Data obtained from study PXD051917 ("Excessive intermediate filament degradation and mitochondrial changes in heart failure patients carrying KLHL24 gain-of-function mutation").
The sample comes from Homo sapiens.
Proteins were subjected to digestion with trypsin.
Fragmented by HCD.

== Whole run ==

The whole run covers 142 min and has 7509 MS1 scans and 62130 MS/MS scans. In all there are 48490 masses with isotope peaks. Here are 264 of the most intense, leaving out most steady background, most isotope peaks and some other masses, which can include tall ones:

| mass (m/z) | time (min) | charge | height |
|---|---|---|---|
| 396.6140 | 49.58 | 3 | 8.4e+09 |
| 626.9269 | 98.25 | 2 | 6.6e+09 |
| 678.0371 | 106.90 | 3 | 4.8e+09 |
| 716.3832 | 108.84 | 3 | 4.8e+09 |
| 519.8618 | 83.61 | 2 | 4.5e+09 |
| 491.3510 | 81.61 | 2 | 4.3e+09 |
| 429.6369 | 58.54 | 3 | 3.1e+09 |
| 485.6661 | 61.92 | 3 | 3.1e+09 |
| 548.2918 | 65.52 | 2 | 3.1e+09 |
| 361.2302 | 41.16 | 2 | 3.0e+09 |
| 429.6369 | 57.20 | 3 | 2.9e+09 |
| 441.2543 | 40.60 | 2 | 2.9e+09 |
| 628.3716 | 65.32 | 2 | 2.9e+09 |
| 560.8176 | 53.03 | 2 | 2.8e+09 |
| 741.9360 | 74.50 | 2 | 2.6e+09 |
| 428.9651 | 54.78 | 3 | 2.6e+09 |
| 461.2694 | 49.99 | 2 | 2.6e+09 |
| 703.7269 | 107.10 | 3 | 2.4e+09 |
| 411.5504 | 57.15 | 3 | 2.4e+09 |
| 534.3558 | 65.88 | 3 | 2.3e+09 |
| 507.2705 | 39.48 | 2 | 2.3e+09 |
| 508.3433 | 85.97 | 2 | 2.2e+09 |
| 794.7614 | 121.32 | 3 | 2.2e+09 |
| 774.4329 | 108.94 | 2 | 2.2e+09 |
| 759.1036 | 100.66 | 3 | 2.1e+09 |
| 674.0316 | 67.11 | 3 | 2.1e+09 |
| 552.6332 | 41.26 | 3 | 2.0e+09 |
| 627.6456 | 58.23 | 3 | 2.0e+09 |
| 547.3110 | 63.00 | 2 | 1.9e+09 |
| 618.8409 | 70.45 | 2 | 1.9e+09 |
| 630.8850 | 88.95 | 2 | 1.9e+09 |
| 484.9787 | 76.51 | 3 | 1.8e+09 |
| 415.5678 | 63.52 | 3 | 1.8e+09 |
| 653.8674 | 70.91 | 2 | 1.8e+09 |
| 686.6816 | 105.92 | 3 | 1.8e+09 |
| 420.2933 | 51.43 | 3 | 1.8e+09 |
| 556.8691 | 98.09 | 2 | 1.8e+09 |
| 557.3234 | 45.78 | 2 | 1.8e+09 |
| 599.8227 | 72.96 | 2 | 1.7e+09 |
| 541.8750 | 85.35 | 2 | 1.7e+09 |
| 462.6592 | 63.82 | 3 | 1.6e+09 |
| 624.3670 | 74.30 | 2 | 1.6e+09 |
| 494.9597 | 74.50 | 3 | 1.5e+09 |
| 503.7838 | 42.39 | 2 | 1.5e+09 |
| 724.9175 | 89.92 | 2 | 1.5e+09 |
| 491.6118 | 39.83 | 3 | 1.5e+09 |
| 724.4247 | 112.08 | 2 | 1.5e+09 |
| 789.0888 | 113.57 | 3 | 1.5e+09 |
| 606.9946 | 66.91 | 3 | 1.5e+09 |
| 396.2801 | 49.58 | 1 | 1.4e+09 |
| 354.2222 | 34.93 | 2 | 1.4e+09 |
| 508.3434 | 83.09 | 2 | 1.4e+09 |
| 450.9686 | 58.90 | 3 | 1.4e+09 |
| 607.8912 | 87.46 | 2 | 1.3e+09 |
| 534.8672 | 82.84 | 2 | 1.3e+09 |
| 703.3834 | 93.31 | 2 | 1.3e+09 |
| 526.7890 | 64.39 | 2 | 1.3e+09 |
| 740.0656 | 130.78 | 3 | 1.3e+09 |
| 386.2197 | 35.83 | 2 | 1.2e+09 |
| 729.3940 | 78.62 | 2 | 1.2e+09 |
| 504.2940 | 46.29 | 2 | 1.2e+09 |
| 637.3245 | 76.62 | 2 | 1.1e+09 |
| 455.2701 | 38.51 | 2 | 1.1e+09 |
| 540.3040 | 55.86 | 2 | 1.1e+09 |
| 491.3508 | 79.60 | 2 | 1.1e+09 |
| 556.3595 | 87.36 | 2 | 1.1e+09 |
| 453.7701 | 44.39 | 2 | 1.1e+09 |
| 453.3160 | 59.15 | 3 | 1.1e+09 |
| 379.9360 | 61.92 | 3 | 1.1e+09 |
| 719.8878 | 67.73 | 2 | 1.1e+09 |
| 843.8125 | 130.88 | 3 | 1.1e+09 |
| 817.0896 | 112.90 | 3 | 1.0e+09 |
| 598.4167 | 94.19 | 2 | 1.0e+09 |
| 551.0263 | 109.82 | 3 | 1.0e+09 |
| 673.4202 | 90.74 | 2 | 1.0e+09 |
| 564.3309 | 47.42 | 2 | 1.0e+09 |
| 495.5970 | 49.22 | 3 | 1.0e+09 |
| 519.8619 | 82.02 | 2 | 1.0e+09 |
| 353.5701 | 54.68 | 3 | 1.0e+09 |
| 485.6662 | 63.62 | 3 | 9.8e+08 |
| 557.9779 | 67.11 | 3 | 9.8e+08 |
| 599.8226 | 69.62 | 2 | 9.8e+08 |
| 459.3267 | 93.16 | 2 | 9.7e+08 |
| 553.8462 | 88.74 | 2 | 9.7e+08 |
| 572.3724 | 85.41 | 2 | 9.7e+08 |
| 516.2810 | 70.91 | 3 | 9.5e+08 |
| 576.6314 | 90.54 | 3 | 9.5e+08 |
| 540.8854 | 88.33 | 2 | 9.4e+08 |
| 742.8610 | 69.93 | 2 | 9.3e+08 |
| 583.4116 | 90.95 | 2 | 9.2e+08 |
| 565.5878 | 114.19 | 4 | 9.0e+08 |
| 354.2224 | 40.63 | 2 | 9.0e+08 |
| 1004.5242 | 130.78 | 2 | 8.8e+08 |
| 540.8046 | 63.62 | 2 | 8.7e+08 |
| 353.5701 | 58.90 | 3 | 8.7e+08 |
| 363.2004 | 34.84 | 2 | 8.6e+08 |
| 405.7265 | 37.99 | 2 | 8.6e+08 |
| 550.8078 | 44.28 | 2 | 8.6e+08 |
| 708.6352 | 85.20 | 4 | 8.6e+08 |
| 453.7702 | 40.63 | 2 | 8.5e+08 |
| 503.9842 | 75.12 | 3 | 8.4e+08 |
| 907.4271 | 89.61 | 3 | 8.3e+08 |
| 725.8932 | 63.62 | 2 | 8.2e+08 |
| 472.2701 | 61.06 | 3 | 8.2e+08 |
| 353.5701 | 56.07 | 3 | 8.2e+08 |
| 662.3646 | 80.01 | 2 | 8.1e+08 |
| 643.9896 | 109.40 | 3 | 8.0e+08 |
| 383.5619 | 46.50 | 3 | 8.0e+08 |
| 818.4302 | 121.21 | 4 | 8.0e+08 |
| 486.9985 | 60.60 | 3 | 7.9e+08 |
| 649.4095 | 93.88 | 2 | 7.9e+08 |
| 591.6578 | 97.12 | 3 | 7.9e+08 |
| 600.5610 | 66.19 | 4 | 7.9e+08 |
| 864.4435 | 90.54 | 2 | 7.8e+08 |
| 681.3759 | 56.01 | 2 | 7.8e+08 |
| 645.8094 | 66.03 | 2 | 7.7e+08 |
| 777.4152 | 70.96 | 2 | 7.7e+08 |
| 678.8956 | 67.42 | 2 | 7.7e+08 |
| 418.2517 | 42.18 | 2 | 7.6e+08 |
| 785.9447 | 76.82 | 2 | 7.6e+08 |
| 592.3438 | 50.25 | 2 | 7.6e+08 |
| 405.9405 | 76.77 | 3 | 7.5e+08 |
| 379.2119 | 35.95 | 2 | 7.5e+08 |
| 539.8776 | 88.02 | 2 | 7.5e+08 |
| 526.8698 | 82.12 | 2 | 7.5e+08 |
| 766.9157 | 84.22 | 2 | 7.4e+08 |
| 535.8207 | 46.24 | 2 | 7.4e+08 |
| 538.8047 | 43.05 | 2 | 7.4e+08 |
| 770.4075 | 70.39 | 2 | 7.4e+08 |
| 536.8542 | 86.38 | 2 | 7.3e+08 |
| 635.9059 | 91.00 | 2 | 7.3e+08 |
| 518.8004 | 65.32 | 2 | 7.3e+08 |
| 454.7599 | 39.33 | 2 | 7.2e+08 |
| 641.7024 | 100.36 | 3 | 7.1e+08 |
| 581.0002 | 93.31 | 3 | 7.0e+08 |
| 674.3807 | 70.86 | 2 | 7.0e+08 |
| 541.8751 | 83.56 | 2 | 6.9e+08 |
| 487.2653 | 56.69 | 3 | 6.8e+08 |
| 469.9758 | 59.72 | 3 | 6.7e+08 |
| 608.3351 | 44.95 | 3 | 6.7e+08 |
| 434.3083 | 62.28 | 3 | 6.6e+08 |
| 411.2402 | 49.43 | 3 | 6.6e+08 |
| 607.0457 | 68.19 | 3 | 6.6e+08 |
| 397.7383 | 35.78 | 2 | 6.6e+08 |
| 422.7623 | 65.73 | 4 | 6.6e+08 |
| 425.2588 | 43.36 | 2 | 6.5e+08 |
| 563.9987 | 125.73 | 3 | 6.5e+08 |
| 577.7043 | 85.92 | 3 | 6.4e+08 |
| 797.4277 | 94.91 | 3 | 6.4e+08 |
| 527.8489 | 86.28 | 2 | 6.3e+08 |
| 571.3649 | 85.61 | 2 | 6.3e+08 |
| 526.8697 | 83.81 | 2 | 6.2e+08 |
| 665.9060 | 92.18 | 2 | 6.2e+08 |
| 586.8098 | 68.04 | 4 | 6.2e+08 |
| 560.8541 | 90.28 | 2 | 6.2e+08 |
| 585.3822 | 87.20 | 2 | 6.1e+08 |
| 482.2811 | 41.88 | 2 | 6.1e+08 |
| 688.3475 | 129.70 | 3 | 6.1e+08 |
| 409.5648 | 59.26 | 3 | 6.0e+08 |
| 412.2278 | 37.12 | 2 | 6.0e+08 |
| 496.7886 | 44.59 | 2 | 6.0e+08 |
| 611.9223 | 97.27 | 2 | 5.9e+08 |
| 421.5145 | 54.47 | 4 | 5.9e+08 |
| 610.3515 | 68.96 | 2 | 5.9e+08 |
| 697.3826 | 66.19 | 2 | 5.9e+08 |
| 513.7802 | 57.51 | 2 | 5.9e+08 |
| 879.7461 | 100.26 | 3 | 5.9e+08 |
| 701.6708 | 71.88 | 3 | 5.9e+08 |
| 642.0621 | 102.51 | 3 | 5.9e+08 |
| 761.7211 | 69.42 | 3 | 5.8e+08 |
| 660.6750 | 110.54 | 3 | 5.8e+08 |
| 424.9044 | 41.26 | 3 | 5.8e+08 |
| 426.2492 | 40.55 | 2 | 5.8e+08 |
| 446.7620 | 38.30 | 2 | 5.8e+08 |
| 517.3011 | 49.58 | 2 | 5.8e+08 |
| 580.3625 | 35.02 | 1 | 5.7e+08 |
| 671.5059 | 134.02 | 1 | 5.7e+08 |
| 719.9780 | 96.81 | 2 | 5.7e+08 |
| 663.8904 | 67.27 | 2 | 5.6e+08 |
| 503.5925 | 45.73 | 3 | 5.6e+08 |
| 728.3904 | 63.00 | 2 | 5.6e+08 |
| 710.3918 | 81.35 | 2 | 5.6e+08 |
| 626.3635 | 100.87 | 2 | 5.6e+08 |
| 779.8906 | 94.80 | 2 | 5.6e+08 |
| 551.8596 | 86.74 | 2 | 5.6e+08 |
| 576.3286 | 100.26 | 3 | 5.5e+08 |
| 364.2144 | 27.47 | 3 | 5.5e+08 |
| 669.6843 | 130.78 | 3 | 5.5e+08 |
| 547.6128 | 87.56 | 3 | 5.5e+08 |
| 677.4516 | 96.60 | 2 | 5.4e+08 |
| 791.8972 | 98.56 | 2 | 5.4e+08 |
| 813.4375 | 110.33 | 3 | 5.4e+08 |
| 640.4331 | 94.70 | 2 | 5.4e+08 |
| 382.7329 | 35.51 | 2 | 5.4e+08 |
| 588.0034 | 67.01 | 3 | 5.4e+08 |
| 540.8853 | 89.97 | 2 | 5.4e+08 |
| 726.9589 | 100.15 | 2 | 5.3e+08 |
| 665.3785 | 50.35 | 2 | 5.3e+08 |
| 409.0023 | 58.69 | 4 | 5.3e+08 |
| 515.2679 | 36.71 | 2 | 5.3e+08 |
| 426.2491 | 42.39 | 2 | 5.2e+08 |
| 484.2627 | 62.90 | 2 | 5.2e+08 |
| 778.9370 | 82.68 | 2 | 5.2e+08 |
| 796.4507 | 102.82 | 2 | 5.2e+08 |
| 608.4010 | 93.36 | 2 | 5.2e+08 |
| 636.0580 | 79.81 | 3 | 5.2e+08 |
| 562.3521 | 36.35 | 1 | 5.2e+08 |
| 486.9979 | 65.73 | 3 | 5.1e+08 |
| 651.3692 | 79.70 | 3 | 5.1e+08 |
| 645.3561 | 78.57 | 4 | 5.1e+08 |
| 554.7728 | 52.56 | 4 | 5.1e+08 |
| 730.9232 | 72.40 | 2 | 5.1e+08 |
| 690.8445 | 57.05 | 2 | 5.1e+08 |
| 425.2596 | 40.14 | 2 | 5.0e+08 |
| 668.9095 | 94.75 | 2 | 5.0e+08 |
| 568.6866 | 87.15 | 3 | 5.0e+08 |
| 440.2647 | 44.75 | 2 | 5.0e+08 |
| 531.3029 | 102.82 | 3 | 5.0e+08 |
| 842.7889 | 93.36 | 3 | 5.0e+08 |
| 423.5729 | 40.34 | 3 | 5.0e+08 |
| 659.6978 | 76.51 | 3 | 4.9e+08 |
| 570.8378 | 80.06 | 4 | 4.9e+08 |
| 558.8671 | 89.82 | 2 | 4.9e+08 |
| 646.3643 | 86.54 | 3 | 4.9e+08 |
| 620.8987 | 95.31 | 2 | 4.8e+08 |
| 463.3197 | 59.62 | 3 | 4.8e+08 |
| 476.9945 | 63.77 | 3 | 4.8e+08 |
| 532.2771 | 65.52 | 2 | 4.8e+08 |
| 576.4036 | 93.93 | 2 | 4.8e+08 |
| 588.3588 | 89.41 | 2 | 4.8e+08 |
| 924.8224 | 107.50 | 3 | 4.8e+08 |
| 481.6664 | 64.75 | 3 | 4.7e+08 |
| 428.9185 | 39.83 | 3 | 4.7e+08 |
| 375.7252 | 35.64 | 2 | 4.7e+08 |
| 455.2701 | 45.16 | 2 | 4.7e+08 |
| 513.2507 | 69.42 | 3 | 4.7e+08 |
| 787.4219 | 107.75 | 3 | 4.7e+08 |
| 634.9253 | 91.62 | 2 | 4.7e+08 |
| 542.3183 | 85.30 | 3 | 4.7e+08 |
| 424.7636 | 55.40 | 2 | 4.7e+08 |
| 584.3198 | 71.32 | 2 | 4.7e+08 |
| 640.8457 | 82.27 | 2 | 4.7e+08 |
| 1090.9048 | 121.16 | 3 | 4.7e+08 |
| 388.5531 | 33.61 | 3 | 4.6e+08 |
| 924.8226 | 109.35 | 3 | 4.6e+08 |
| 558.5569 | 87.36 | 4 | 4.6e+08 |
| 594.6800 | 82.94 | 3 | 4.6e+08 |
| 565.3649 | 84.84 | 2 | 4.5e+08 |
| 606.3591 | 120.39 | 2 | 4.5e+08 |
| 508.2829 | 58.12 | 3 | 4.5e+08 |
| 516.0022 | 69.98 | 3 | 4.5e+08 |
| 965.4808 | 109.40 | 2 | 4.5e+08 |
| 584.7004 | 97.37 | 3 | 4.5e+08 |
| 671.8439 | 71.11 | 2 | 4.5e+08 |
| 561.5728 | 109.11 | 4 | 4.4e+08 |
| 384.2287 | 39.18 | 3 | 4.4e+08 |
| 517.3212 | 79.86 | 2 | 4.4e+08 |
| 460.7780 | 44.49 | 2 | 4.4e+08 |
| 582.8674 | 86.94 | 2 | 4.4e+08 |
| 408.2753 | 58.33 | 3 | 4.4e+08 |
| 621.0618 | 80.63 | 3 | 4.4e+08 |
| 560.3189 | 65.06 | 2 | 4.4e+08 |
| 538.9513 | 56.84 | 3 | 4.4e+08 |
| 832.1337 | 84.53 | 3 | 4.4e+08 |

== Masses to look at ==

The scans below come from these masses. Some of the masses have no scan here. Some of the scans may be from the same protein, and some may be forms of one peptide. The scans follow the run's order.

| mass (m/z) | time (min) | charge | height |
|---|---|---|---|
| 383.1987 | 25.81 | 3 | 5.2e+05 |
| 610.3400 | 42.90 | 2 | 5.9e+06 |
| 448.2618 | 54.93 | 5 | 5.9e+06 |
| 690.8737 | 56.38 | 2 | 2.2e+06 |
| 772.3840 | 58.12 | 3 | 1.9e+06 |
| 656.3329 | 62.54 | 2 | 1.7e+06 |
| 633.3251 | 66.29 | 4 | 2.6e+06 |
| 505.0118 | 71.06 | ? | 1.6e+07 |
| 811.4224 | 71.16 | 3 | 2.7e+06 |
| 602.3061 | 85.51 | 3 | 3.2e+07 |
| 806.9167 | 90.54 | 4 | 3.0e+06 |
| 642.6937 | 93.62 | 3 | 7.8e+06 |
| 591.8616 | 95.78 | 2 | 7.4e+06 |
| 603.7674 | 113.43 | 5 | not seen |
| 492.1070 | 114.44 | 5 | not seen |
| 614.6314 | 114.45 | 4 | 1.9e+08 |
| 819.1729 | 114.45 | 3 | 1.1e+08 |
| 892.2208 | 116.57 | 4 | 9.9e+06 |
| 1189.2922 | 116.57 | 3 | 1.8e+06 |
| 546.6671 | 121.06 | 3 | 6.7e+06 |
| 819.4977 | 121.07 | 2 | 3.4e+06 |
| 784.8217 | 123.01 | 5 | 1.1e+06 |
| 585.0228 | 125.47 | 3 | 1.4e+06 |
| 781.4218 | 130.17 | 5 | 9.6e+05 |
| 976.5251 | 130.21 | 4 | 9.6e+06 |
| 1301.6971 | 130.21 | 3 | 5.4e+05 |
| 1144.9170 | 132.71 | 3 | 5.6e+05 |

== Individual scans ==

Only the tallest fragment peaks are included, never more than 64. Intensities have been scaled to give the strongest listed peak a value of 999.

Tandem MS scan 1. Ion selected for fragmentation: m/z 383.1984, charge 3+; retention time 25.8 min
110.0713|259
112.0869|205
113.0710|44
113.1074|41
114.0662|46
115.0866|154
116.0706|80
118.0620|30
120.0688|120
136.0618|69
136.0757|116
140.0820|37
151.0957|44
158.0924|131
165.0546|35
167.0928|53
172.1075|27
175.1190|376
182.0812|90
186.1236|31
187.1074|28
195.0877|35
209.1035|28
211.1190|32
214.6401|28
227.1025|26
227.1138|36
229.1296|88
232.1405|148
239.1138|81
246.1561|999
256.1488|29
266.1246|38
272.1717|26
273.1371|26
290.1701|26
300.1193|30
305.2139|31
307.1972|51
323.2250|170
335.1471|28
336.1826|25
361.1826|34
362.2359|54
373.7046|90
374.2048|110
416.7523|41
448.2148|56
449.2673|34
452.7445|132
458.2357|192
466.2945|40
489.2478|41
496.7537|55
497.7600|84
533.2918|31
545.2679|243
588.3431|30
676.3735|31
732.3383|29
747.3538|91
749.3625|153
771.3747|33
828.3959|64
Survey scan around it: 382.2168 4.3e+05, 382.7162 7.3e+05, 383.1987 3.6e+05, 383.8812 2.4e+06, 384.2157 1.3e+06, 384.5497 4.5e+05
Peak annotations: no assignments
Best hit: not identified

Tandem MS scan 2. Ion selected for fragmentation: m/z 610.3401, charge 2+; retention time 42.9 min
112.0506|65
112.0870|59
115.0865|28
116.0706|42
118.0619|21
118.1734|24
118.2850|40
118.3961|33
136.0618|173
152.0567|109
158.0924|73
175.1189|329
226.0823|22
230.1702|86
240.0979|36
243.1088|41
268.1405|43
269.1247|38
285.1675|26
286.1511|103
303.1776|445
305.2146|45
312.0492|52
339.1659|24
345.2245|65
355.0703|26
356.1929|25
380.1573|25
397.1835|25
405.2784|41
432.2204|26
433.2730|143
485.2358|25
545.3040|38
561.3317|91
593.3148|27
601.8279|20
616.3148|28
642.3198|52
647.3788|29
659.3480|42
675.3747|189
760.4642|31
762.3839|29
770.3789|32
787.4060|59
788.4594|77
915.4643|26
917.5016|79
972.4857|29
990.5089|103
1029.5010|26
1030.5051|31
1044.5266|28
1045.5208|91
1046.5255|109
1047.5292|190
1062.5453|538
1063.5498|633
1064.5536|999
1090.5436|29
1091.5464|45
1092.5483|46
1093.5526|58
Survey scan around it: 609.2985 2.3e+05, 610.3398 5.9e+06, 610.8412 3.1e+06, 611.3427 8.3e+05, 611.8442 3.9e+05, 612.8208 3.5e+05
Peak annotations:
112.09 → R-NH3 immonium
158.09 → y1-NH3
175.12 → y1
285.17 → y2-H2O
286.15 → y2-NH3
303.18 → y2
305.21 → whole tag
356.19 → QNL internal
405.28 → a1
432.22 → y3
433.27 → b1
485.24 → QNLE internal
545.30 → y4
561.33 → b2
601.83 → precursor-NH3++
642.32 → y5-NH3
647.38 → a3
659.35 → y5
675.37 → b3
760.46 → a4
770.38 → y6-NH3
787.41 → y6
788.46 → b4
917.50 → b5
Best hit: [+304.2071]-QQNLEQR
Confidence: 99%
Protein: MICAL-like protein 1 (MICALL1, Q8N3F8)

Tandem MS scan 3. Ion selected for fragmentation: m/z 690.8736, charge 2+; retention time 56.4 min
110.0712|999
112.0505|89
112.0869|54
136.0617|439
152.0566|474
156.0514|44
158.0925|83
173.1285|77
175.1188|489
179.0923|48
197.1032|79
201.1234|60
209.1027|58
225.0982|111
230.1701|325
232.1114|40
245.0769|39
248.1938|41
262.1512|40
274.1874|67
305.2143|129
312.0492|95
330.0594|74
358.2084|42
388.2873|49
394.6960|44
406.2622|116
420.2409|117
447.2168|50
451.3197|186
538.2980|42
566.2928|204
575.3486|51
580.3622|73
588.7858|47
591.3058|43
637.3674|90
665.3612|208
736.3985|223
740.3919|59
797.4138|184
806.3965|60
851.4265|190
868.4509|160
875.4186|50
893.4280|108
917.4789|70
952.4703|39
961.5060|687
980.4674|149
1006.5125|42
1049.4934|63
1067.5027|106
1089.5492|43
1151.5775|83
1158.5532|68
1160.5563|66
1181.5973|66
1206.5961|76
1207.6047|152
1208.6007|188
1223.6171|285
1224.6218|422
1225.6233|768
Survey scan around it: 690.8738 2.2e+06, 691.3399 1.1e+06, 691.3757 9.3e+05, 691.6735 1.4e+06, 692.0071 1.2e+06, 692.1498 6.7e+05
Peak annotations:
112.09 → R-NH3 immonium
158.09 → y1-NH3
175.12 → y1
274.19 → y2
305.21 → whole tag
358.21 → y3-NH3
420.24 → b1
575.35 → y5
591.31 → b4
806.40 → b6
875.42 → b7-H2O
893.43 → b7
961.51 → y10
1006.51 → b8
1089.55 → b9-H2O
Best hit: [+304.2071]-DGGGTNSITVR
Confidence: 99%
Protein: Multidrug resistance-associated protein 1 (ABCC1, P33527)
Probably co-isolated: [+304.2071]-TC[+57.0215]VADESHAGC[+57.0215]EK[+304.2071] [z=3] - y1 451.32, b2 566.29, y2 580.36, b3 665.36, b4 736.40, y3 740.39, y4 797.41, b5 851.43, y5 868.45, b6 980.47, b7 1067.50

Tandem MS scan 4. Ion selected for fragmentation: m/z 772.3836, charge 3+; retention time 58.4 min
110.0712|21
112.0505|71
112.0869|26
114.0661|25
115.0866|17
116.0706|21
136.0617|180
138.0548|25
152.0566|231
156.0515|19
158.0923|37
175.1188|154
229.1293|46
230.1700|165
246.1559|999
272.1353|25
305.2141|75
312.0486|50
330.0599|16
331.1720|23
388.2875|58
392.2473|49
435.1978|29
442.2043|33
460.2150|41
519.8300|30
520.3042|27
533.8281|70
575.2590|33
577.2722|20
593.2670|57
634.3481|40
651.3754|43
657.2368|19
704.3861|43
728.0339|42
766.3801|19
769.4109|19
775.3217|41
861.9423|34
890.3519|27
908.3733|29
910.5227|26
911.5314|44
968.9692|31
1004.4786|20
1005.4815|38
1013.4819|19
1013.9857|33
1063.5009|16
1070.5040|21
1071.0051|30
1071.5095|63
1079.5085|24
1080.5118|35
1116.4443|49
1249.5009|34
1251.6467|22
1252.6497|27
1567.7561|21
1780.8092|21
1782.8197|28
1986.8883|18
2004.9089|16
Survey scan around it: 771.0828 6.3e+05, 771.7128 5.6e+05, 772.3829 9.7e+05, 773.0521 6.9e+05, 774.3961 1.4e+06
Peak annotations: no assignments
Best hit: no reliable match

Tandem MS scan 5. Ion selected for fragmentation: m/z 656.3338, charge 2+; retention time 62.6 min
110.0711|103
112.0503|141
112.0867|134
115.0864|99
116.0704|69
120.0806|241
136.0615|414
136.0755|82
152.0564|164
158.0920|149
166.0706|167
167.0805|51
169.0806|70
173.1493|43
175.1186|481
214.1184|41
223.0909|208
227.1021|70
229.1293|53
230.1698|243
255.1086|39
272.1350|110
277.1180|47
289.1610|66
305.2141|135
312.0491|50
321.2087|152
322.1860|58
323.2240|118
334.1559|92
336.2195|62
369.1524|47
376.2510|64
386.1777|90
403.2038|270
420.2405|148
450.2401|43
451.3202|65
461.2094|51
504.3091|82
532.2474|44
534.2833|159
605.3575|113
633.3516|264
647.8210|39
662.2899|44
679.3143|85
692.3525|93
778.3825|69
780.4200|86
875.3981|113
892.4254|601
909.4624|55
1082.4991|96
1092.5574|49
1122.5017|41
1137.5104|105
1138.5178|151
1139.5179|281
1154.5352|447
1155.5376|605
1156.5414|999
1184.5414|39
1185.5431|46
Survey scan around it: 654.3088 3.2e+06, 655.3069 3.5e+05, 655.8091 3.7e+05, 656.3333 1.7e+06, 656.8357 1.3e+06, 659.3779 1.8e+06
Peak annotations:
112.09 → R-NH3 immonium
120.08 → F immonium
158.09 → y1-NH3
175.12 → y1
272.14 → y2-NH3
289.16 → y2
305.21 → whole tag
386.18 → y3-NH3
403.20 → y3
420.24 → b1
532.25 → y4
534.28 → b2
605.36 → a3
633.35 → b3
647.82 → precursor-NH3++
662.29 → y5-NH3
679.31 → y5
778.38 → y6
780.42 → b4
875.40 → y7-NH3
892.43 → y7
909.46 → b5
Best hit: [+304.2071]-DNVFENNR
Confidence: 99%
Protein: MICAL-like protein 1 (MICALL1, Q8N3F8)

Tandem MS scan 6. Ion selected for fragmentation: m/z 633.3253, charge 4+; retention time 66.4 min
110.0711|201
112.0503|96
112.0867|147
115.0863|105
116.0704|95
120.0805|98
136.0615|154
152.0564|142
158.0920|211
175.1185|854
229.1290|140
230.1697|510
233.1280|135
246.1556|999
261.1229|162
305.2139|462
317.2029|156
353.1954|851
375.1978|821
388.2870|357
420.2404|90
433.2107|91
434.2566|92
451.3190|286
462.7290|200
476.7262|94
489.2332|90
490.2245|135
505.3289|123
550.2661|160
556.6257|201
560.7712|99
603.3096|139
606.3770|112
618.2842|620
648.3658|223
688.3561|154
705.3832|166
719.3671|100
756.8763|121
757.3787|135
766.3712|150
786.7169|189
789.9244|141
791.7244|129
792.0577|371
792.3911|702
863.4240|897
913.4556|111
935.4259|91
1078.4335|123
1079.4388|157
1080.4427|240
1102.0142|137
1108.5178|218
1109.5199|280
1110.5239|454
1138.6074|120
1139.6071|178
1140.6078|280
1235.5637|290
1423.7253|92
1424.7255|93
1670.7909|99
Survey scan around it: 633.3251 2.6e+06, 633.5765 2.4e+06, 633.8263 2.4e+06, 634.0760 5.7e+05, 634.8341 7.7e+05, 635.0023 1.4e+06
Peak annotations:
112.09 → R-NH3 immonium
158.09 → y1-NH3
175.12 → y1
229.13 → y2-NH3
233.13 → PY-CO internal
246.16 → y2
261.12 → PY internal
305.21 → whole tag
353.20 → b3++
375.20 → y3
433.21 → b4++
476.73 → b5++
489.23 → PYID internal
490.22 → y4
556.63 → b9+++
560.77 → b7++
603.31 → y5
618.28 → b8++
648.37 → y8++
688.36 → b3-NH3
705.38 → b3
719.37 → b13+++
766.37 → y6
789.92 → y11++
863.42 → y7
913.46 → y13++
935.43 → b5-NH3
1235.56 → b8
Best hit: [+304.2071]-REDC[+57.0215]SPADK[+304.2071]PYIDEAR
Confidence: 99%
Protein: Carboxymethylenebutenolidase homolog (CMBL, Q96DG6)

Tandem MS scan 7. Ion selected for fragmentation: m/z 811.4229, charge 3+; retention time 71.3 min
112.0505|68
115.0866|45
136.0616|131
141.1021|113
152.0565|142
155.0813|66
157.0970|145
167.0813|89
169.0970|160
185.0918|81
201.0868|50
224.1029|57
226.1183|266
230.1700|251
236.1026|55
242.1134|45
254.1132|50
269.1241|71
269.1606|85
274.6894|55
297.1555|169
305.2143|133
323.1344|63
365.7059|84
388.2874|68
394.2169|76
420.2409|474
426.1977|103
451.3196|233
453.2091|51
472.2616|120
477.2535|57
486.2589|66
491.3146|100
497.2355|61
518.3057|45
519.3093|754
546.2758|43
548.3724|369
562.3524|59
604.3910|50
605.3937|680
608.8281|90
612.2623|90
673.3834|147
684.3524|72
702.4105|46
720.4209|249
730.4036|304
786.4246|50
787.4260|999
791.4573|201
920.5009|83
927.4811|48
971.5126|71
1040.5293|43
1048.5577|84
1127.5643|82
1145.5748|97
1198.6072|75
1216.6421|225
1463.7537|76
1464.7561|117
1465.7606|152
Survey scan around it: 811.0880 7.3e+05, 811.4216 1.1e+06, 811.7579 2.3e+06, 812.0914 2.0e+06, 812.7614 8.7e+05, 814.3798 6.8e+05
Peak annotations:
141.10 → AP-CO internal
155.08 → PG internal
157.10 → PS-CO internal
167.08 → PS-H2O internal
169.10 → AP internal
185.09 → PS internal
201.09 → AE internal
224.10 → GPS-H2O internal
226.12 → PAG internal
242.11 → GPS internal
269.12 → PGGG internal
274.69 → y2++
297.16 → APAG internal
305.21 → whole tag
420.24 → b1
426.20 → PAGAE internal
451.32 → y1
453.21 → PGGGPS internal
491.31 → a2
497.24 → PAGAEA internal
519.31 → b2
548.37 → y2
605.39 → y3
608.83 → y10++
673.38 → b4
702.41 → y4-H2O
720.42 → y4
730.40 → b5
787.43 → b6
791.46 → y5
920.50 → y6
971.51 → b8
1040.53 → b9-H2O
1048.56 → y8
1127.56 → b10-H2O
1145.57 → b10
1198.61 → b11-H2O
1216.64 → y10
Best hit: [+304.2071]-DVPGGGPSSSAPAGAEADGPK[+304.2071]
Confidence: 99%
Protein: MICAL-like protein 1 (MICALL1, Q8N3F8)

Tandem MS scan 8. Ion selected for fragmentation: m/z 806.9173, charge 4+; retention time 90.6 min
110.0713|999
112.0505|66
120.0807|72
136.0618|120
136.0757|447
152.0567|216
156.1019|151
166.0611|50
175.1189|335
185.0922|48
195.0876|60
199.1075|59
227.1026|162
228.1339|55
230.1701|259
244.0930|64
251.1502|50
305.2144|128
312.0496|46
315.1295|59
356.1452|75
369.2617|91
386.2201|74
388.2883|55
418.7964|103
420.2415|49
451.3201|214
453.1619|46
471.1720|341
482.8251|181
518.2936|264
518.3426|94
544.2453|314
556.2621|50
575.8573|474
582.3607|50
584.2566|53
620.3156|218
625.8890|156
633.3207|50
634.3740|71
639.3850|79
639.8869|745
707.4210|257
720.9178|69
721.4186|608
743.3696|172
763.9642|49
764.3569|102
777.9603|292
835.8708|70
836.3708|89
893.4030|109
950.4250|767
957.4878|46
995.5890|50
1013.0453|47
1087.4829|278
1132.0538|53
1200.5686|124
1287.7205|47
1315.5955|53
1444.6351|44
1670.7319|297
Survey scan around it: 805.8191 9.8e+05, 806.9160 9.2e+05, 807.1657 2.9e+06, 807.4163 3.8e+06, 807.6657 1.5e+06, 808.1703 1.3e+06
Peak annotations:
110.07 → H immonium
136.08 → Y immonium
175.12 → y1
195.09 → HG internal
199.11 → PE-CO internal
227.10 → PE internal
228.13 → VQ internal
244.09 → DQ internal
251.15 → IH internal
305.21 → whole tag
315.13 → QAD internal
356.15 → PEE internal
369.26 → b1++
418.80 → b2++
471.17 → PEED internal
482.83 → b3++
518.29 → y4
518.34 → b4++
544.25 → y9++
575.86 → b5++
584.26 → PEEDI internal
633.32 → y5
639.89 → b6++
721.42 → b7++
764.36 → y6
777.96 → b8++
835.87 → y14++
836.37 → y14++ M+1
893.40 → y7
950.43 → y8
1013.05 → b12++
1087.48 → y9
1200.57 → y10
1315.60 → y11
1444.64 → y12
1670.73 → y14
Best hit: [+304.2071]-K[+304.2071]VQADQYIPEEDIHGEMDTIER
Confidence: 99%
Protein: MICAL-like protein 1 (MICALL1, Q8N3F8)

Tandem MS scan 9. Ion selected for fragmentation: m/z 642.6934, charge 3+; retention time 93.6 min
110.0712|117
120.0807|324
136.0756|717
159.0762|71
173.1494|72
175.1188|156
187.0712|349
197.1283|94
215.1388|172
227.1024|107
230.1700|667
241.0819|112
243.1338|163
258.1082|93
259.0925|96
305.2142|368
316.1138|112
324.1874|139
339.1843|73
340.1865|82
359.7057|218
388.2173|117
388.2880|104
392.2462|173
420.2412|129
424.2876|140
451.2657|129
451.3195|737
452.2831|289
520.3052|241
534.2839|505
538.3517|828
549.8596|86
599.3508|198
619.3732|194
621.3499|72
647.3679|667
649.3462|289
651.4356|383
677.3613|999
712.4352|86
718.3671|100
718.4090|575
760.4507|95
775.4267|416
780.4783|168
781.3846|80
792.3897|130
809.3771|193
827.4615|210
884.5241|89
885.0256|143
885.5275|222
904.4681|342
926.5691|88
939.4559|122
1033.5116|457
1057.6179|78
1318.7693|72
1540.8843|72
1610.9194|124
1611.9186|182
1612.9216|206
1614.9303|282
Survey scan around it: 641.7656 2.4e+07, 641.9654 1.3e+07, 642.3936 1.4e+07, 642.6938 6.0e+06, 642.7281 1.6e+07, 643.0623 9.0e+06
Peak annotations:
258.11 → AGE internal
305.21 → whole tag
316.11 → GEE internal
392.25 → a1
420.24 → b1
451.32 → y1
534.28 → b2
538.35 → y2
619.37 → a3
647.37 → b3
651.44 → y3
718.41 → b4
775.43 → b5
780.48 → y4
904.47 → b6
1033.51 → b7
Best hit: [+304.2071]-DNIAGEELELSK[+304.2071]
Confidence: 99%
Protein: Protein cordon-bleu (COBL, O75128)

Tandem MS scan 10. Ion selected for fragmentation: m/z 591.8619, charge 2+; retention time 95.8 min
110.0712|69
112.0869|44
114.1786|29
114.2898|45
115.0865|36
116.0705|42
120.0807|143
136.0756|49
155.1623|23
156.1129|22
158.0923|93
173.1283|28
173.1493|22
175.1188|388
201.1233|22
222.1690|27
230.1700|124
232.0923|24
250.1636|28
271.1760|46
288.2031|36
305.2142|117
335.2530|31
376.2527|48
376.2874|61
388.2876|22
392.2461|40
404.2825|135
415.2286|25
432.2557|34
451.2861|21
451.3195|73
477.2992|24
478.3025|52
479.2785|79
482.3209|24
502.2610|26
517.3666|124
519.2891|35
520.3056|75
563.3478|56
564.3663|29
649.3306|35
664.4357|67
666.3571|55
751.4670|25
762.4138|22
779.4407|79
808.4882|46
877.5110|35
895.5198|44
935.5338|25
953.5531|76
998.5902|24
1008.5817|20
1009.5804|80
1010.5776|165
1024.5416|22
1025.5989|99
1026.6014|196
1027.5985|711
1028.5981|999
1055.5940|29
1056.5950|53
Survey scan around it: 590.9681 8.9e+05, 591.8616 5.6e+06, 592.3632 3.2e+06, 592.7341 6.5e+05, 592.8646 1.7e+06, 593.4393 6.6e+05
Peak annotations:
112.09 → R-NH3 immonium
120.08 → F immonium
158.09 → y1-NH3
175.12 → y1
232.09 → SGS internal
271.18 → y2-NH3
288.20 → y2
305.21 → whole tag
376.29 → a1
404.28 → b1
415.23 → y4-NH3
432.26 → y4
502.26 → y5-NH3
517.37 → b2
519.29 → y5
649.33 → y6-NH3
664.44 → b3
666.36 → y6
751.47 → b4
762.41 → y7-NH3
779.44 → y7
808.49 → b5
877.51 → b6-H2O
895.52 → b6
Best hit: [+304.2071]-VLFSGSLR
Confidence: 99%
Protein: Multidrug resistance-associated protein 1 (ABCC1, P33527) (or a close relative)

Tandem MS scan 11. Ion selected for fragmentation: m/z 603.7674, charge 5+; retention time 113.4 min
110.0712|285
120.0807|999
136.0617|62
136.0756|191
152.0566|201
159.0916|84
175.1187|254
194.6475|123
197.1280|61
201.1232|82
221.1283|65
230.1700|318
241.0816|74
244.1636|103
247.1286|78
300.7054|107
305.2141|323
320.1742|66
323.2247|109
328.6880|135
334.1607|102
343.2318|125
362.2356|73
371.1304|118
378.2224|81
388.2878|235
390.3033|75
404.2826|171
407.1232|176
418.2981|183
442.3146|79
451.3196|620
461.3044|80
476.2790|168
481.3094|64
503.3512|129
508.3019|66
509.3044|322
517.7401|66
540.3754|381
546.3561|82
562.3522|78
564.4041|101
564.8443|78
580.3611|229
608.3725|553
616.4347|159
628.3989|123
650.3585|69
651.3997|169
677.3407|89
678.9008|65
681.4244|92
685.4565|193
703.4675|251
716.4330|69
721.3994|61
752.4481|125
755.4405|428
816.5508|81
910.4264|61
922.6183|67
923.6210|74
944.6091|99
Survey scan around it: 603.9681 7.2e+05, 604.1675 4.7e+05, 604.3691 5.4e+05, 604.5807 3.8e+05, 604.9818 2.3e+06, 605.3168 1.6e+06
Peak annotations:
120.08 → F immonium
305.21 → whole tag
362.24 → b1
442.31 → y2++
451.32 → y1
481.31 → a2
509.30 → b2
540.38 → y4++
608.37 → b3
681.42 → TFK[+304.2071] internal
716.43 → y10+++
755.44 → b4
Best hit: [+304.2071]-GFVFITFK[+304.2071]EEEPVK[+304.2071]K[+304.2071]
Confidence: 99%
Protein: Heterogeneous nuclear ribonucleoprotein A/B (HNRNPAB, Q99729)

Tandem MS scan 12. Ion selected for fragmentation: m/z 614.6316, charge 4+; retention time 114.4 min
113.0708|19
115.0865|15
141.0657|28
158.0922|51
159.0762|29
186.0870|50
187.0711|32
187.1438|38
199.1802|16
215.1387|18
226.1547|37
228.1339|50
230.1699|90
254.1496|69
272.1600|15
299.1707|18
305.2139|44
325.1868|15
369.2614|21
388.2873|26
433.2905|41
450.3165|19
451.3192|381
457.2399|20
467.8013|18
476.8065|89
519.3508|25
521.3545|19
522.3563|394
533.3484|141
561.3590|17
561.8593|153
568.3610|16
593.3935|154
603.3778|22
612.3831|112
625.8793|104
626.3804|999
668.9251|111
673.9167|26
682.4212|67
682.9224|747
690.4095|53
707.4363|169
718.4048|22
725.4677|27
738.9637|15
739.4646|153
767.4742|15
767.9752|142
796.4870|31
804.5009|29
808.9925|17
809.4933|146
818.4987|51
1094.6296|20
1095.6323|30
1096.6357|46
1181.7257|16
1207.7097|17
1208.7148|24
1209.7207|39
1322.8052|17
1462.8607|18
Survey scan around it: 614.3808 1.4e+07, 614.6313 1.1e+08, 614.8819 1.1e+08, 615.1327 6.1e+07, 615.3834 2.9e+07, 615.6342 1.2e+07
Peak annotations:
141.07 → GT-H2O internal
158.09 → NA-CO internal
159.08 → GT internal
186.09 → NA internal
187.07 → GE internal
187.14 → TL-CO internal
215.14 → TL internal
228.13 → LN internal
254.15 → IGT-H2O internal
272.16 → IGT internal
299.17 → LNA internal
305.21 → whole tag
369.26 → b1++
433.29 → b2++
451.32 → y1
467.80 → b3-H2O++
476.81 → b3++
522.36 → y2
533.35 → b4++
561.86 → b5++
593.39 → y3
626.38 → b6++
673.92 → b7-H2O++
682.92 → b7++
690.41 → y4-NH3
707.44 → y4
739.46 → b8++
767.98 → b9++
809.49 → b10-H2O++
818.50 → b10++
Best hit: [+304.2071]-K[+304.2071]QSLGELIGTLNAAK[+304.2071]
Confidence: 99%
Protein: Triosephosphate isomerase (TPI1, P60174)

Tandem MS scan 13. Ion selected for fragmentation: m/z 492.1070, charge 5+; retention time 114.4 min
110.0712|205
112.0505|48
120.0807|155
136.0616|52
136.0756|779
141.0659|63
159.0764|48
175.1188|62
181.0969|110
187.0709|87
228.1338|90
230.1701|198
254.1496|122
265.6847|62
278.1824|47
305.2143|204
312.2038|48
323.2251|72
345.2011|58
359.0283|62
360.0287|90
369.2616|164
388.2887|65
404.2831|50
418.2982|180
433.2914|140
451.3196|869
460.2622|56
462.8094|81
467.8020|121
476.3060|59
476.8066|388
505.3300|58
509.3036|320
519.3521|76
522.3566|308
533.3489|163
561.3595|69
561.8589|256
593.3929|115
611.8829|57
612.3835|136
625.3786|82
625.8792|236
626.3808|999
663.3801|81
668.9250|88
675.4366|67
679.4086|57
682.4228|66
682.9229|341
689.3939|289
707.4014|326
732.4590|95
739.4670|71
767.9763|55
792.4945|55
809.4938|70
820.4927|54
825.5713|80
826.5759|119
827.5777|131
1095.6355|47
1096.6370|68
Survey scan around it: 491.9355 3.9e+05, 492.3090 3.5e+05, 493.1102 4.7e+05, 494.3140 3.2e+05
Peak annotations:
141.07 → GT-H2O internal
159.08 → GT internal
187.07 → GE internal
228.13 → LN internal
305.21 → whole tag
369.26 → b1++
433.29 → b2++
451.32 → y1
467.80 → b3-H2O++
476.81 → b3++
505.33 → y2-NH3
522.36 → y2
533.35 → b4++
561.86 → b5++
593.39 → y3
626.38 → b6++
682.92 → b7++
739.47 → b8++
767.98 → b9++
809.49 → b10-H2O++
Best hit: [+304.2071]-K[+304.2071]QSLGELIGTLNAAK[+304.2071] as its M+1 isotope
Confidence: 98%
Protein: Triosephosphate isomerase (TPI1, P60174)

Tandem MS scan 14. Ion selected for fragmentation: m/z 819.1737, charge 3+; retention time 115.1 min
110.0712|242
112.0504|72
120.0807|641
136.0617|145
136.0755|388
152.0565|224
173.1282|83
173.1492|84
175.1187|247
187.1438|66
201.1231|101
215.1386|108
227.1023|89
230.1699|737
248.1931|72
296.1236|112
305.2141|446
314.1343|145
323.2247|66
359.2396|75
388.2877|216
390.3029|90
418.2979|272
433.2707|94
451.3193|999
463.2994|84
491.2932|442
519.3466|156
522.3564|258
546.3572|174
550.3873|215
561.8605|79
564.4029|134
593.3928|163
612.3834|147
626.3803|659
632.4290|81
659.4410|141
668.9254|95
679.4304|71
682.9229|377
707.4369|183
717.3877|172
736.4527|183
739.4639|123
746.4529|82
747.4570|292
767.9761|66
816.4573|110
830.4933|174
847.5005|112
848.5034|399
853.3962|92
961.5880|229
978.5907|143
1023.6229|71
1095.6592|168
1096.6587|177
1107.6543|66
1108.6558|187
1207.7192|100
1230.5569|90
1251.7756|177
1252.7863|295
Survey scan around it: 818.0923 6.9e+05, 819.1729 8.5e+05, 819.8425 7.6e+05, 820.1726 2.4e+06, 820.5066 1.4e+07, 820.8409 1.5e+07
The same neutral mass as scan 12, at another charge. The peaks in common include that scan's b6++, b7++, b8++, b9++, y1, y2, y3 and y4.
Peak annotations:
305.21 → whole tag
451.32 → y1
522.36 → y2
561.86 → b5++
593.39 → y3
626.38 → b6++
682.92 → b7++
707.44 → y4
739.46 → b8++
767.98 → b9++
978.59 → y7
Best hit: [+304.2071]-K[+304.2071]QSLGELIGTLNAAK[+304.2071]
Confidence: 99%
Protein: Triosephosphate isomerase (TPI1, P60174)

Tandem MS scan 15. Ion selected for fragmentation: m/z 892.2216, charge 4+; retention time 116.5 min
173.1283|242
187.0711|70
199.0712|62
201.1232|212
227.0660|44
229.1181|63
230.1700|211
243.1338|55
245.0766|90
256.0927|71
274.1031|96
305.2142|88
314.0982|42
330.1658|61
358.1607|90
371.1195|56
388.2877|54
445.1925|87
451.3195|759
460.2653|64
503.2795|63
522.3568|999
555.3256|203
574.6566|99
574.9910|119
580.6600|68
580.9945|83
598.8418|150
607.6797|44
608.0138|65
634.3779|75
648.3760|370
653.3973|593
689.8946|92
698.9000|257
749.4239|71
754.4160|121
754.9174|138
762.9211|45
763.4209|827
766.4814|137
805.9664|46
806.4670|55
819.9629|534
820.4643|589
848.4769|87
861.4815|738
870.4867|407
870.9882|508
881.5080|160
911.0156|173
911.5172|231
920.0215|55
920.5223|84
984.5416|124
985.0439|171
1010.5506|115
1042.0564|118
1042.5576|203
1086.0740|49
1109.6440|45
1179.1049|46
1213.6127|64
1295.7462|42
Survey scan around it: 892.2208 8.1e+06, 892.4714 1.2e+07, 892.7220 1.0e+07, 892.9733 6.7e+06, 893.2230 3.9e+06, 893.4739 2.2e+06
Peak annotations:
173.13 → VT-CO internal
187.07 → GE internal
201.12 → VT internal
227.07 → ED-H2O internal
229.12 → VE internal
243.13 → EL internal
245.08 → ED internal
256.09 → SGE-H2O internal
274.10 → SGE internal
305.21 → whole tag
330.17 → VTE internal
358.16 → LED internal
445.19 → TVED internal
451.32 → y1
522.36 → y2
555.33 → b4++
598.84 → b5++
648.38 → b6++
653.40 → y3
689.89 → b7-H2O++
698.90 → b7++
754.42 → b8-H2O++
754.92 → b8-H2O++ M+1
763.42 → b8++
766.48 → y4
819.96 → b9++
820.46 → b9++ M+1
861.48 → b10-H2O++
870.49 → b10++
870.99 → b10++ M+1
881.51 → y5
911.02 → b11-H2O++
911.52 → b11-H2O++ M+1
920.02 → b11++
920.52 → b11++ M+1
984.54 → b12++
985.04 → b12++ M+1
1010.55 → y6
1042.06 → b13++
1042.56 → b13++ M+1
1109.64 → b4
1213.61 → b17-NH3++
1295.75 → b6
Best hit: [+304.2071]-K[+304.2071]QEDSVTELTVEDSGESLEDLMAK[+304.2071]
Confidence: 99%
Protein: Ubiquitin-like modifier-activating enzyme 5 (UBA5, Q9GZZ9)

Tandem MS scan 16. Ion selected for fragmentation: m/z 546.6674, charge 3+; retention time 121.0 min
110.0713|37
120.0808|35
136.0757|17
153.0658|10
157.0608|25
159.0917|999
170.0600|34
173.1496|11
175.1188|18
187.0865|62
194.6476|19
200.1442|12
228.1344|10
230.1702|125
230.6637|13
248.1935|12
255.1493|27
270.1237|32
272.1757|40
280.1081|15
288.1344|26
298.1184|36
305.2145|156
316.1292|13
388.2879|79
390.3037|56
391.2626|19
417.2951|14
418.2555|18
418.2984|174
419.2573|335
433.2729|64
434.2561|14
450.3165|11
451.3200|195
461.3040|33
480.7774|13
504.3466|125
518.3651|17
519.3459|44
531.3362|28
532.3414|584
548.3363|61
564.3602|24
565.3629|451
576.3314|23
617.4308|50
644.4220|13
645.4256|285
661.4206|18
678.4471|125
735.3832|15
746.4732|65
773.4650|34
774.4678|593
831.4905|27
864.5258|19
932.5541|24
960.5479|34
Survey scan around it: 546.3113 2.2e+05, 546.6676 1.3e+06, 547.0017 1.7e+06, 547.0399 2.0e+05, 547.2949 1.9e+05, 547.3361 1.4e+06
Peak annotations:
159.09 → W immonium
228.13 → LN internal
288.13 → EW-CO internal
298.12 → EW-H2O internal
305.21 → whole tag
316.13 → EW internal
391.26 → a1
419.26 → b1
451.32 → y1
504.35 → a2
532.34 → b2
548.34 → y2-NH3
565.36 → y2
617.43 → a3
645.43 → b3
661.42 → y3-NH3
678.45 → y3
746.47 → a4
774.47 → b4
864.53 → y4
932.55 → a5
960.55 → b5
Best hit: [+304.2071]-NLIEWLNK[+304.2071]
Confidence: 99%
Protein: Carboxymethylenebutenolidase homolog (CMBL, Q96DG6)

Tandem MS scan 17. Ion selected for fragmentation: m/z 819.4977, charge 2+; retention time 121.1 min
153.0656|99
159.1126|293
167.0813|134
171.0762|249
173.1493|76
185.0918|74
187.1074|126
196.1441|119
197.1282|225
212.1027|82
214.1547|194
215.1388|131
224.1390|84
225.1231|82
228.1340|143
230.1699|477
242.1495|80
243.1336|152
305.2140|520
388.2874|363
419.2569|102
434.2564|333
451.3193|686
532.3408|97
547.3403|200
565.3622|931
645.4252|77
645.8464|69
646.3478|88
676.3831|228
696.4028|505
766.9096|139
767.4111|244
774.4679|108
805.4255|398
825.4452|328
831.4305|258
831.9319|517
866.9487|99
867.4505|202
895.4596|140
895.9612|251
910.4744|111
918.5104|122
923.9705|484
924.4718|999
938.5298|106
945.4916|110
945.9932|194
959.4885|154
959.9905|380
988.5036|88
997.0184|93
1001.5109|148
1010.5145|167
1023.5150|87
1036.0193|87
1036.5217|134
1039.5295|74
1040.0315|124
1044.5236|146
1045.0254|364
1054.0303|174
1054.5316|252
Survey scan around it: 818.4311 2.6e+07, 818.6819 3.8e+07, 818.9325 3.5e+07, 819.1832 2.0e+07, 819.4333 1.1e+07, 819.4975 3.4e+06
Same neutral mass as scan 16, at another charge and at about the same time. Recurring here: that scan's b1, b2, b3, b4, y1 and y2.
Peak annotations:
305.21 → whole tag
419.26 → b1
451.32 → y1
532.34 → b2
565.36 → y2
645.43 → b3
774.47 → b4
Best hit: [+304.2071]-NLIEWLNK[+304.2071]
Confidence: 90%
Protein: Carboxymethylenebutenolidase homolog (CMBL, Q96DG6)
Probably co-isolated: [+304.2071]-ELEEISERLEEAGGATSVQIEMNK[+304.2071] [z=4] - b2 547.34, b3 676.38, y3 696.40, b4 805.43, y4 825.45, b5 918.51, y5 938.53

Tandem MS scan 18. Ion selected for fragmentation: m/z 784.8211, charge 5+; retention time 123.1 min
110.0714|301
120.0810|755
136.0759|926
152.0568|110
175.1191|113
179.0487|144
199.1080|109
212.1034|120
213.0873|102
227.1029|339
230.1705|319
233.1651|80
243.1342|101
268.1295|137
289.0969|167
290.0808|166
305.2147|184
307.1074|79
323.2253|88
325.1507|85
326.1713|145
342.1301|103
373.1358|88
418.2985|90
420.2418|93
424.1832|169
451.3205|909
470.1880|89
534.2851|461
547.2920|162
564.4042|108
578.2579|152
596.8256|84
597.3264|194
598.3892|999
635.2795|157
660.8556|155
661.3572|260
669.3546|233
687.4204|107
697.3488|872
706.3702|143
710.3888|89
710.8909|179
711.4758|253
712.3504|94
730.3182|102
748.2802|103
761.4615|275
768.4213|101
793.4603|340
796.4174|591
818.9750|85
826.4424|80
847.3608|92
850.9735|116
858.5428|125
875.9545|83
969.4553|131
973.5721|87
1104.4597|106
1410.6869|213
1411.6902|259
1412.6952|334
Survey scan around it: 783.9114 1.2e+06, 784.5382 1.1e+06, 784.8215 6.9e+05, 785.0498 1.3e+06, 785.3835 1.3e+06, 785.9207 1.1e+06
Peak annotations:
136.08 → Y immonium
305.21 → whole tag
326.17 → VPE internal
373.14 → DQE internal
420.24 → b1
451.32 → y1
534.29 → b2
564.40 → y2
597.33 → PEVSAL internal
669.35 → a3
687.42 → y6++
697.35 → b3
761.46 → y8-CH4SO++
768.42 → a4
793.46 → y8++
796.42 → b4
818.98 → y9-CH4SO++
850.97 → y9++
Best hit: [+304.2071]-DNYVPEVSALDQEIIEVDPDTK[+304.2071]EM[+15.9949]LK[+304.2071] as its M+1 isotope
Confidence: 90%
Protein: Small ribosomal subunit protein eS17 (RPS17, P08708)

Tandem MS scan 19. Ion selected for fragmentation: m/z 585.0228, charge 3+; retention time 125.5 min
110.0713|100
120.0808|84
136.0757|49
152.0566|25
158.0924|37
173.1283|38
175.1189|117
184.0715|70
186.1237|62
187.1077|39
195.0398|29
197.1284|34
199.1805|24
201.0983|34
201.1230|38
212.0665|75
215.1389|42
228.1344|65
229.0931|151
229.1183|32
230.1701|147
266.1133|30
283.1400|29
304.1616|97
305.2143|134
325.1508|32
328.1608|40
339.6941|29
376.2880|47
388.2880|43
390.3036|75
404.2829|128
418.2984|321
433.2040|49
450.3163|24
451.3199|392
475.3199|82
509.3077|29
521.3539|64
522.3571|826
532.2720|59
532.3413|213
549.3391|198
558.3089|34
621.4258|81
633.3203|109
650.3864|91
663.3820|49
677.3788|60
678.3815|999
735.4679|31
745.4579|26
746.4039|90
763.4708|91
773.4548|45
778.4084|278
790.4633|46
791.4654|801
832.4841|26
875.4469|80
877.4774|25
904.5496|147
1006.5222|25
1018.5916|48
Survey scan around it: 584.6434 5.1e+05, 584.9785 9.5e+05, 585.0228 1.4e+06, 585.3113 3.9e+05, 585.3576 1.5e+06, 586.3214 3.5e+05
Peak annotations:
305.21 → whole tag
390.30 → a1
418.30 → b1
451.32 → y1
549.34 → b2
621.43 → y3
663.38 → b3
735.47 → y4
1018.59 → b6
Best hit: [+304.2071]-LMNEILNGIK[+304.2071]
Confidence: 98%
Protein: Multidrug resistance-associated protein 1 (ABCC1, P33527)
Probably co-isolated: [+304.2071]-VAGMDVELTVEER [z=3] - y1 175.12, y2 304.16, y3 433.20, b2 475.32, y4 532.27, b3 532.34, y5 633.32, y6 746.40, b5 778.41, y7 875.45, b6 877.48, b7 1006.52

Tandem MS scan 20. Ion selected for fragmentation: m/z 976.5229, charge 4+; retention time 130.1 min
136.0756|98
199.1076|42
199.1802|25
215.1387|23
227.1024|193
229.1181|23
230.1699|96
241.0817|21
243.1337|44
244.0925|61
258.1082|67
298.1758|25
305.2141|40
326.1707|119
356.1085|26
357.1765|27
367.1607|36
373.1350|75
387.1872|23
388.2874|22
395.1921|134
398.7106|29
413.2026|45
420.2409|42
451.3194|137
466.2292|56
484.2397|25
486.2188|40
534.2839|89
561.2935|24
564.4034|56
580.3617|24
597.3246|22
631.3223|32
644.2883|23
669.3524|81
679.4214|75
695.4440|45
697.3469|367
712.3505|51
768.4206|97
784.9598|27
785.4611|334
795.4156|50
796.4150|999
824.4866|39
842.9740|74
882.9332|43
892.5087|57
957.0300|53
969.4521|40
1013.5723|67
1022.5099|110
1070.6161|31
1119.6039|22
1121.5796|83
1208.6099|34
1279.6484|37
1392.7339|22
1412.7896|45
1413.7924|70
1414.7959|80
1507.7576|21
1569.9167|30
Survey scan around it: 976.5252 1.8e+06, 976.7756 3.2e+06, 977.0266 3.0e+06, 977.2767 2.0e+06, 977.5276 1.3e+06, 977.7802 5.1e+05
Peak annotations:
136.08 → Y immonium
199.11 → PE-CO internal
215.14 → EI-CO internal
227.10 → PE internal
229.12 → EV internal
243.13 → EI internal
244.09 → DQ internal
258.11 → QE internal
305.21 → whole tag
326.17 → VPE internal
357.18 → LDQ internal
373.14 → DQE internal
387.19 → EVSA internal
413.20 → PEVS internal
420.24 → b1
451.32 → y1
484.24 → PEVSA internal
486.22 → LDQE internal
534.28 → b2
564.40 → y2
597.32 → PEVSAL internal
669.35 → a3
679.42 → y6++
695.44 → y3
697.35 → b3
768.42 → a4
785.46 → y8++
796.42 → b4
824.49 → y4
842.97 → y9++
892.51 → y10++
957.03 → y11++
1013.57 → y12++
1022.51 → b6
1121.58 → b7
1208.61 → b8
1279.65 → b9
1392.73 → b10
1507.76 → b11
1569.92 → y8
Best hit: [+304.2071]-DNYVPEVSALDQEIIEVDPDTK[+304.2071]EMLK[+304.2071]
Confidence: 99%
Protein: Small ribosomal subunit protein eS17 (RPS17, P08708)

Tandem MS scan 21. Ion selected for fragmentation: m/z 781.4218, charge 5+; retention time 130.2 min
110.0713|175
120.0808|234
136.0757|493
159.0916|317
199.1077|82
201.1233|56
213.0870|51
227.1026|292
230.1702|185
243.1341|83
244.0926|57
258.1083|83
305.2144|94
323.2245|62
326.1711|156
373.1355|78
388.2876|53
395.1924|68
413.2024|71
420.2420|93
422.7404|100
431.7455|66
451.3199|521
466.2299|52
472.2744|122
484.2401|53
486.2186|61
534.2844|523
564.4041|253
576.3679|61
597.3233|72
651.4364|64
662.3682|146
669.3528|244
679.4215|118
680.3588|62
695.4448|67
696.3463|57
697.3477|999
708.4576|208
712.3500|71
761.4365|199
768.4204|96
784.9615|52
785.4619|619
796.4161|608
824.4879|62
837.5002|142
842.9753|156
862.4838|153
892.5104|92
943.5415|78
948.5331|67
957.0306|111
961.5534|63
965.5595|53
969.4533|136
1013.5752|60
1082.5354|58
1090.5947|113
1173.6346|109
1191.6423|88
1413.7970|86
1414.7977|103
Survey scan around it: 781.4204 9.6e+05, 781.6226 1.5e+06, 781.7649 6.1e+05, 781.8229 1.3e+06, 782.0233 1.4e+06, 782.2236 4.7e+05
Same neutral mass as scan 20, in a different charge state and at about the same time. The peaks in common include scan 20's y3, y4, y6++, y8++, y9++, y10++, y11++ and y12++.
Peak annotations:
136.08 → Y immonium
199.11 → PE-CO internal
213.09 → DP internal
227.10 → PE internal
243.13 → EI internal
244.09 → DQ internal
258.11 → QE internal
305.21 → whole tag
326.17 → VPE internal
373.14 → DQE internal
413.20 → PEVS internal
420.24 → b1
451.32 → y1
484.24 → PEVSA internal
486.22 → LDQE internal
534.28 → b2
564.40 → y2
597.32 → PEVSAL internal
669.35 → a3
679.42 → y6++
695.44 → y3
697.35 → b3
768.42 → a4
785.46 → y8++
796.42 → b4
824.49 → y4
842.98 → y9++
892.51 → y10++
957.03 → y11++
1013.58 → y12++
Best hit: [+304.2071]-DNYVPEVSALDQEIIEVDPDTK[+304.2071]EMLK[+304.2071]
Confidence: 99%
Protein: Small ribosomal subunit protein eS17 (RPS17, P08708)
Probably co-isolated: [+304.2071]-EEVVTVETWQEGSLK[+304.2071] [z=3] - y3 651.44, b3 662.37, y4 708.46, b4 761.44, y5 837.50, b5 862.48, b6 961.55, y6 965.56, b7 1090.59, b8 1191.64

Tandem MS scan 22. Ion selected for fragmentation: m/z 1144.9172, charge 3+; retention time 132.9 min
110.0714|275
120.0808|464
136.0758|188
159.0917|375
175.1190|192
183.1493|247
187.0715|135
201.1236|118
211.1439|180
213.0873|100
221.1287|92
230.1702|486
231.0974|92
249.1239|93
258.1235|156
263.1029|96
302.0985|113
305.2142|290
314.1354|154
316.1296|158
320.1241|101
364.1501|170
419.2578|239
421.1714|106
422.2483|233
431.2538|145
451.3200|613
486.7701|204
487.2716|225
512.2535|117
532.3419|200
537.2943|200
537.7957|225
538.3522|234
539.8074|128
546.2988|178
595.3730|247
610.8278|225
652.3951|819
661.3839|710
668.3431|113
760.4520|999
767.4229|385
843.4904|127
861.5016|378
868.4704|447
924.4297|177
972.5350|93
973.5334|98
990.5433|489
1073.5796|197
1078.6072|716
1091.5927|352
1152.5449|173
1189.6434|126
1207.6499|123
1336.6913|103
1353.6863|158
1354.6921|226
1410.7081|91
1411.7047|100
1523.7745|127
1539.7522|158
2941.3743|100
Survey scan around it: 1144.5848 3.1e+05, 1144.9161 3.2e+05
Peak annotations: no assignments
Best hit: unknown
Some peaks fit a peptide that may have been co-isolated: [+304.2071]-NLEVTETFDGEVSLAWEEPLTDGGSK[+304.2071] [z=3] - y1 451.32, b2 532.34, y2 538.35, y3 595.37, y4 652.40, b3 661.38, b4 760.45, y5 767.42, b5 861.50, y6 868.47, b6 990.54, y8 1078.61, b7 1091.59, y9 1207.65, y10 1336.69, b9 1353.69, b10 1410.71, b11 1539.75

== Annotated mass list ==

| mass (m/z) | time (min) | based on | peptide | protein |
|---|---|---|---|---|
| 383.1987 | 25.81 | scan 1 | not assigned | - |
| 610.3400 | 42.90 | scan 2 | [+304.2071]-QQNLEQR | MICALL1 |
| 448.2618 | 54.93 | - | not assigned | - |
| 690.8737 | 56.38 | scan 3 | [+304.2071]-DGGGTNSITVR | ABCC1 |
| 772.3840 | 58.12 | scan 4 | not assigned | - |
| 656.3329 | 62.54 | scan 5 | [+304.2071]-DNVFENNR | MICALL1 |
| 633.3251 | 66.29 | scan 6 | [+304.2071]-REDC[+57.0215]SPADK[+304.2071]PYIDEAR | CMBL |
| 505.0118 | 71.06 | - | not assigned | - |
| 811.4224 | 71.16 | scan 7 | [+304.2071]-DVPGGGPSSSAPAGAEADGPK[+304.2071] | MICALL1 |
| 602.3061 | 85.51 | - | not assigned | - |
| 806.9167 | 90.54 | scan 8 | [+304.2071]-K[+304.2071]VQADQYIPEEDIHGEMDTIER | MICALL1 |
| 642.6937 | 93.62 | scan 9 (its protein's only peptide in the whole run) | [+304.2071]-DNIAGEELELSK[+304.2071] | COBL (rests on one peptide) |
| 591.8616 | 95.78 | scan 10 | [+304.2071]-VLFSGSLR | ABCC1 (or a close relative) |
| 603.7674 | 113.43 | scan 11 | [+304.2071]-GFVFITFK[+304.2071]EEEPVK[+304.2071]K[+304.2071] | HNRNPAB |
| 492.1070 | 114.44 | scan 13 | [+304.2071]-K[+304.2071]QSLGELIGTLNAAK[+304.2071] as its M+1 isotope | TPI1 |
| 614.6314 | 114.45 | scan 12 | [+304.2071]-K[+304.2071]QSLGELIGTLNAAK[+304.2071] | TPI1 |
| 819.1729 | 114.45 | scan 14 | [+304.2071]-K[+304.2071]QSLGELIGTLNAAK[+304.2071] | TPI1 |
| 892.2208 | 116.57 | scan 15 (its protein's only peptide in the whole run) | [+304.2071]-K[+304.2071]QEDSVTELTVEDSGESLEDLMAK[+304.2071] | UBA5 (rests on one peptide) |
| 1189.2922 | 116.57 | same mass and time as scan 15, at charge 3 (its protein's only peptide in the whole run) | [+304.2071]-K[+304.2071]QEDSVTELTVEDSGESLEDLMAK[+304.2071] | UBA5 (rests on one peptide) |
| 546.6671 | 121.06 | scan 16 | [+304.2071]-NLIEWLNK[+304.2071] | CMBL |
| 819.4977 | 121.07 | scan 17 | [+304.2071]-NLIEWLNK[+304.2071] | CMBL |
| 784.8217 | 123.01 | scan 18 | [+304.2071]-DNYVPEVSALDQEIIEVDPDTK[+304.2071]EM[+15.9949]LK[+304.2071] as its M+1 isotope | RPS17 |
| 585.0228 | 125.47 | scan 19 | [+304.2071]-LMNEILNGIK[+304.2071] | ABCC1 |
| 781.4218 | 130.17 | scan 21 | [+304.2071]-DNYVPEVSALDQEIIEVDPDTK[+304.2071]EMLK[+304.2071] | RPS17 |
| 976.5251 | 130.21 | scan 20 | [+304.2071]-DNYVPEVSALDQEIIEVDPDTK[+304.2071]EMLK[+304.2071] | RPS17 |
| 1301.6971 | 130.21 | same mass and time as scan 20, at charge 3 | [+304.2071]-DNYVPEVSALDQEIIEVDPDTK[+304.2071]EMLK[+304.2071] | RPS17 |
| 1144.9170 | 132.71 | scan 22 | not assigned | - |

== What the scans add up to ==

- Scans 2, 5, 7 and 8: 4 peptides of MICAL-like protein 1 (MICALL1, Q8N3F8). These scans cover residues 57-64, 251-271, 672-693 and 748-754 of its 863 residues.
- Scans 3, 10 and 19: 3 peptides of Multidrug resistance-associated protein 1 (ABCC1, P33527). These scans cover residues 504-513, 637-647 and 1378-1385 of its 1531 residues. 1 of the peptides could also come from a close relative.
- Scans 6, 16 and 17: 2 peptides of Carboxymethylenebutenolidase homolog (CMBL, Q96DG6). These scans cover residues 219-234 and 236-243 of its 245 residues.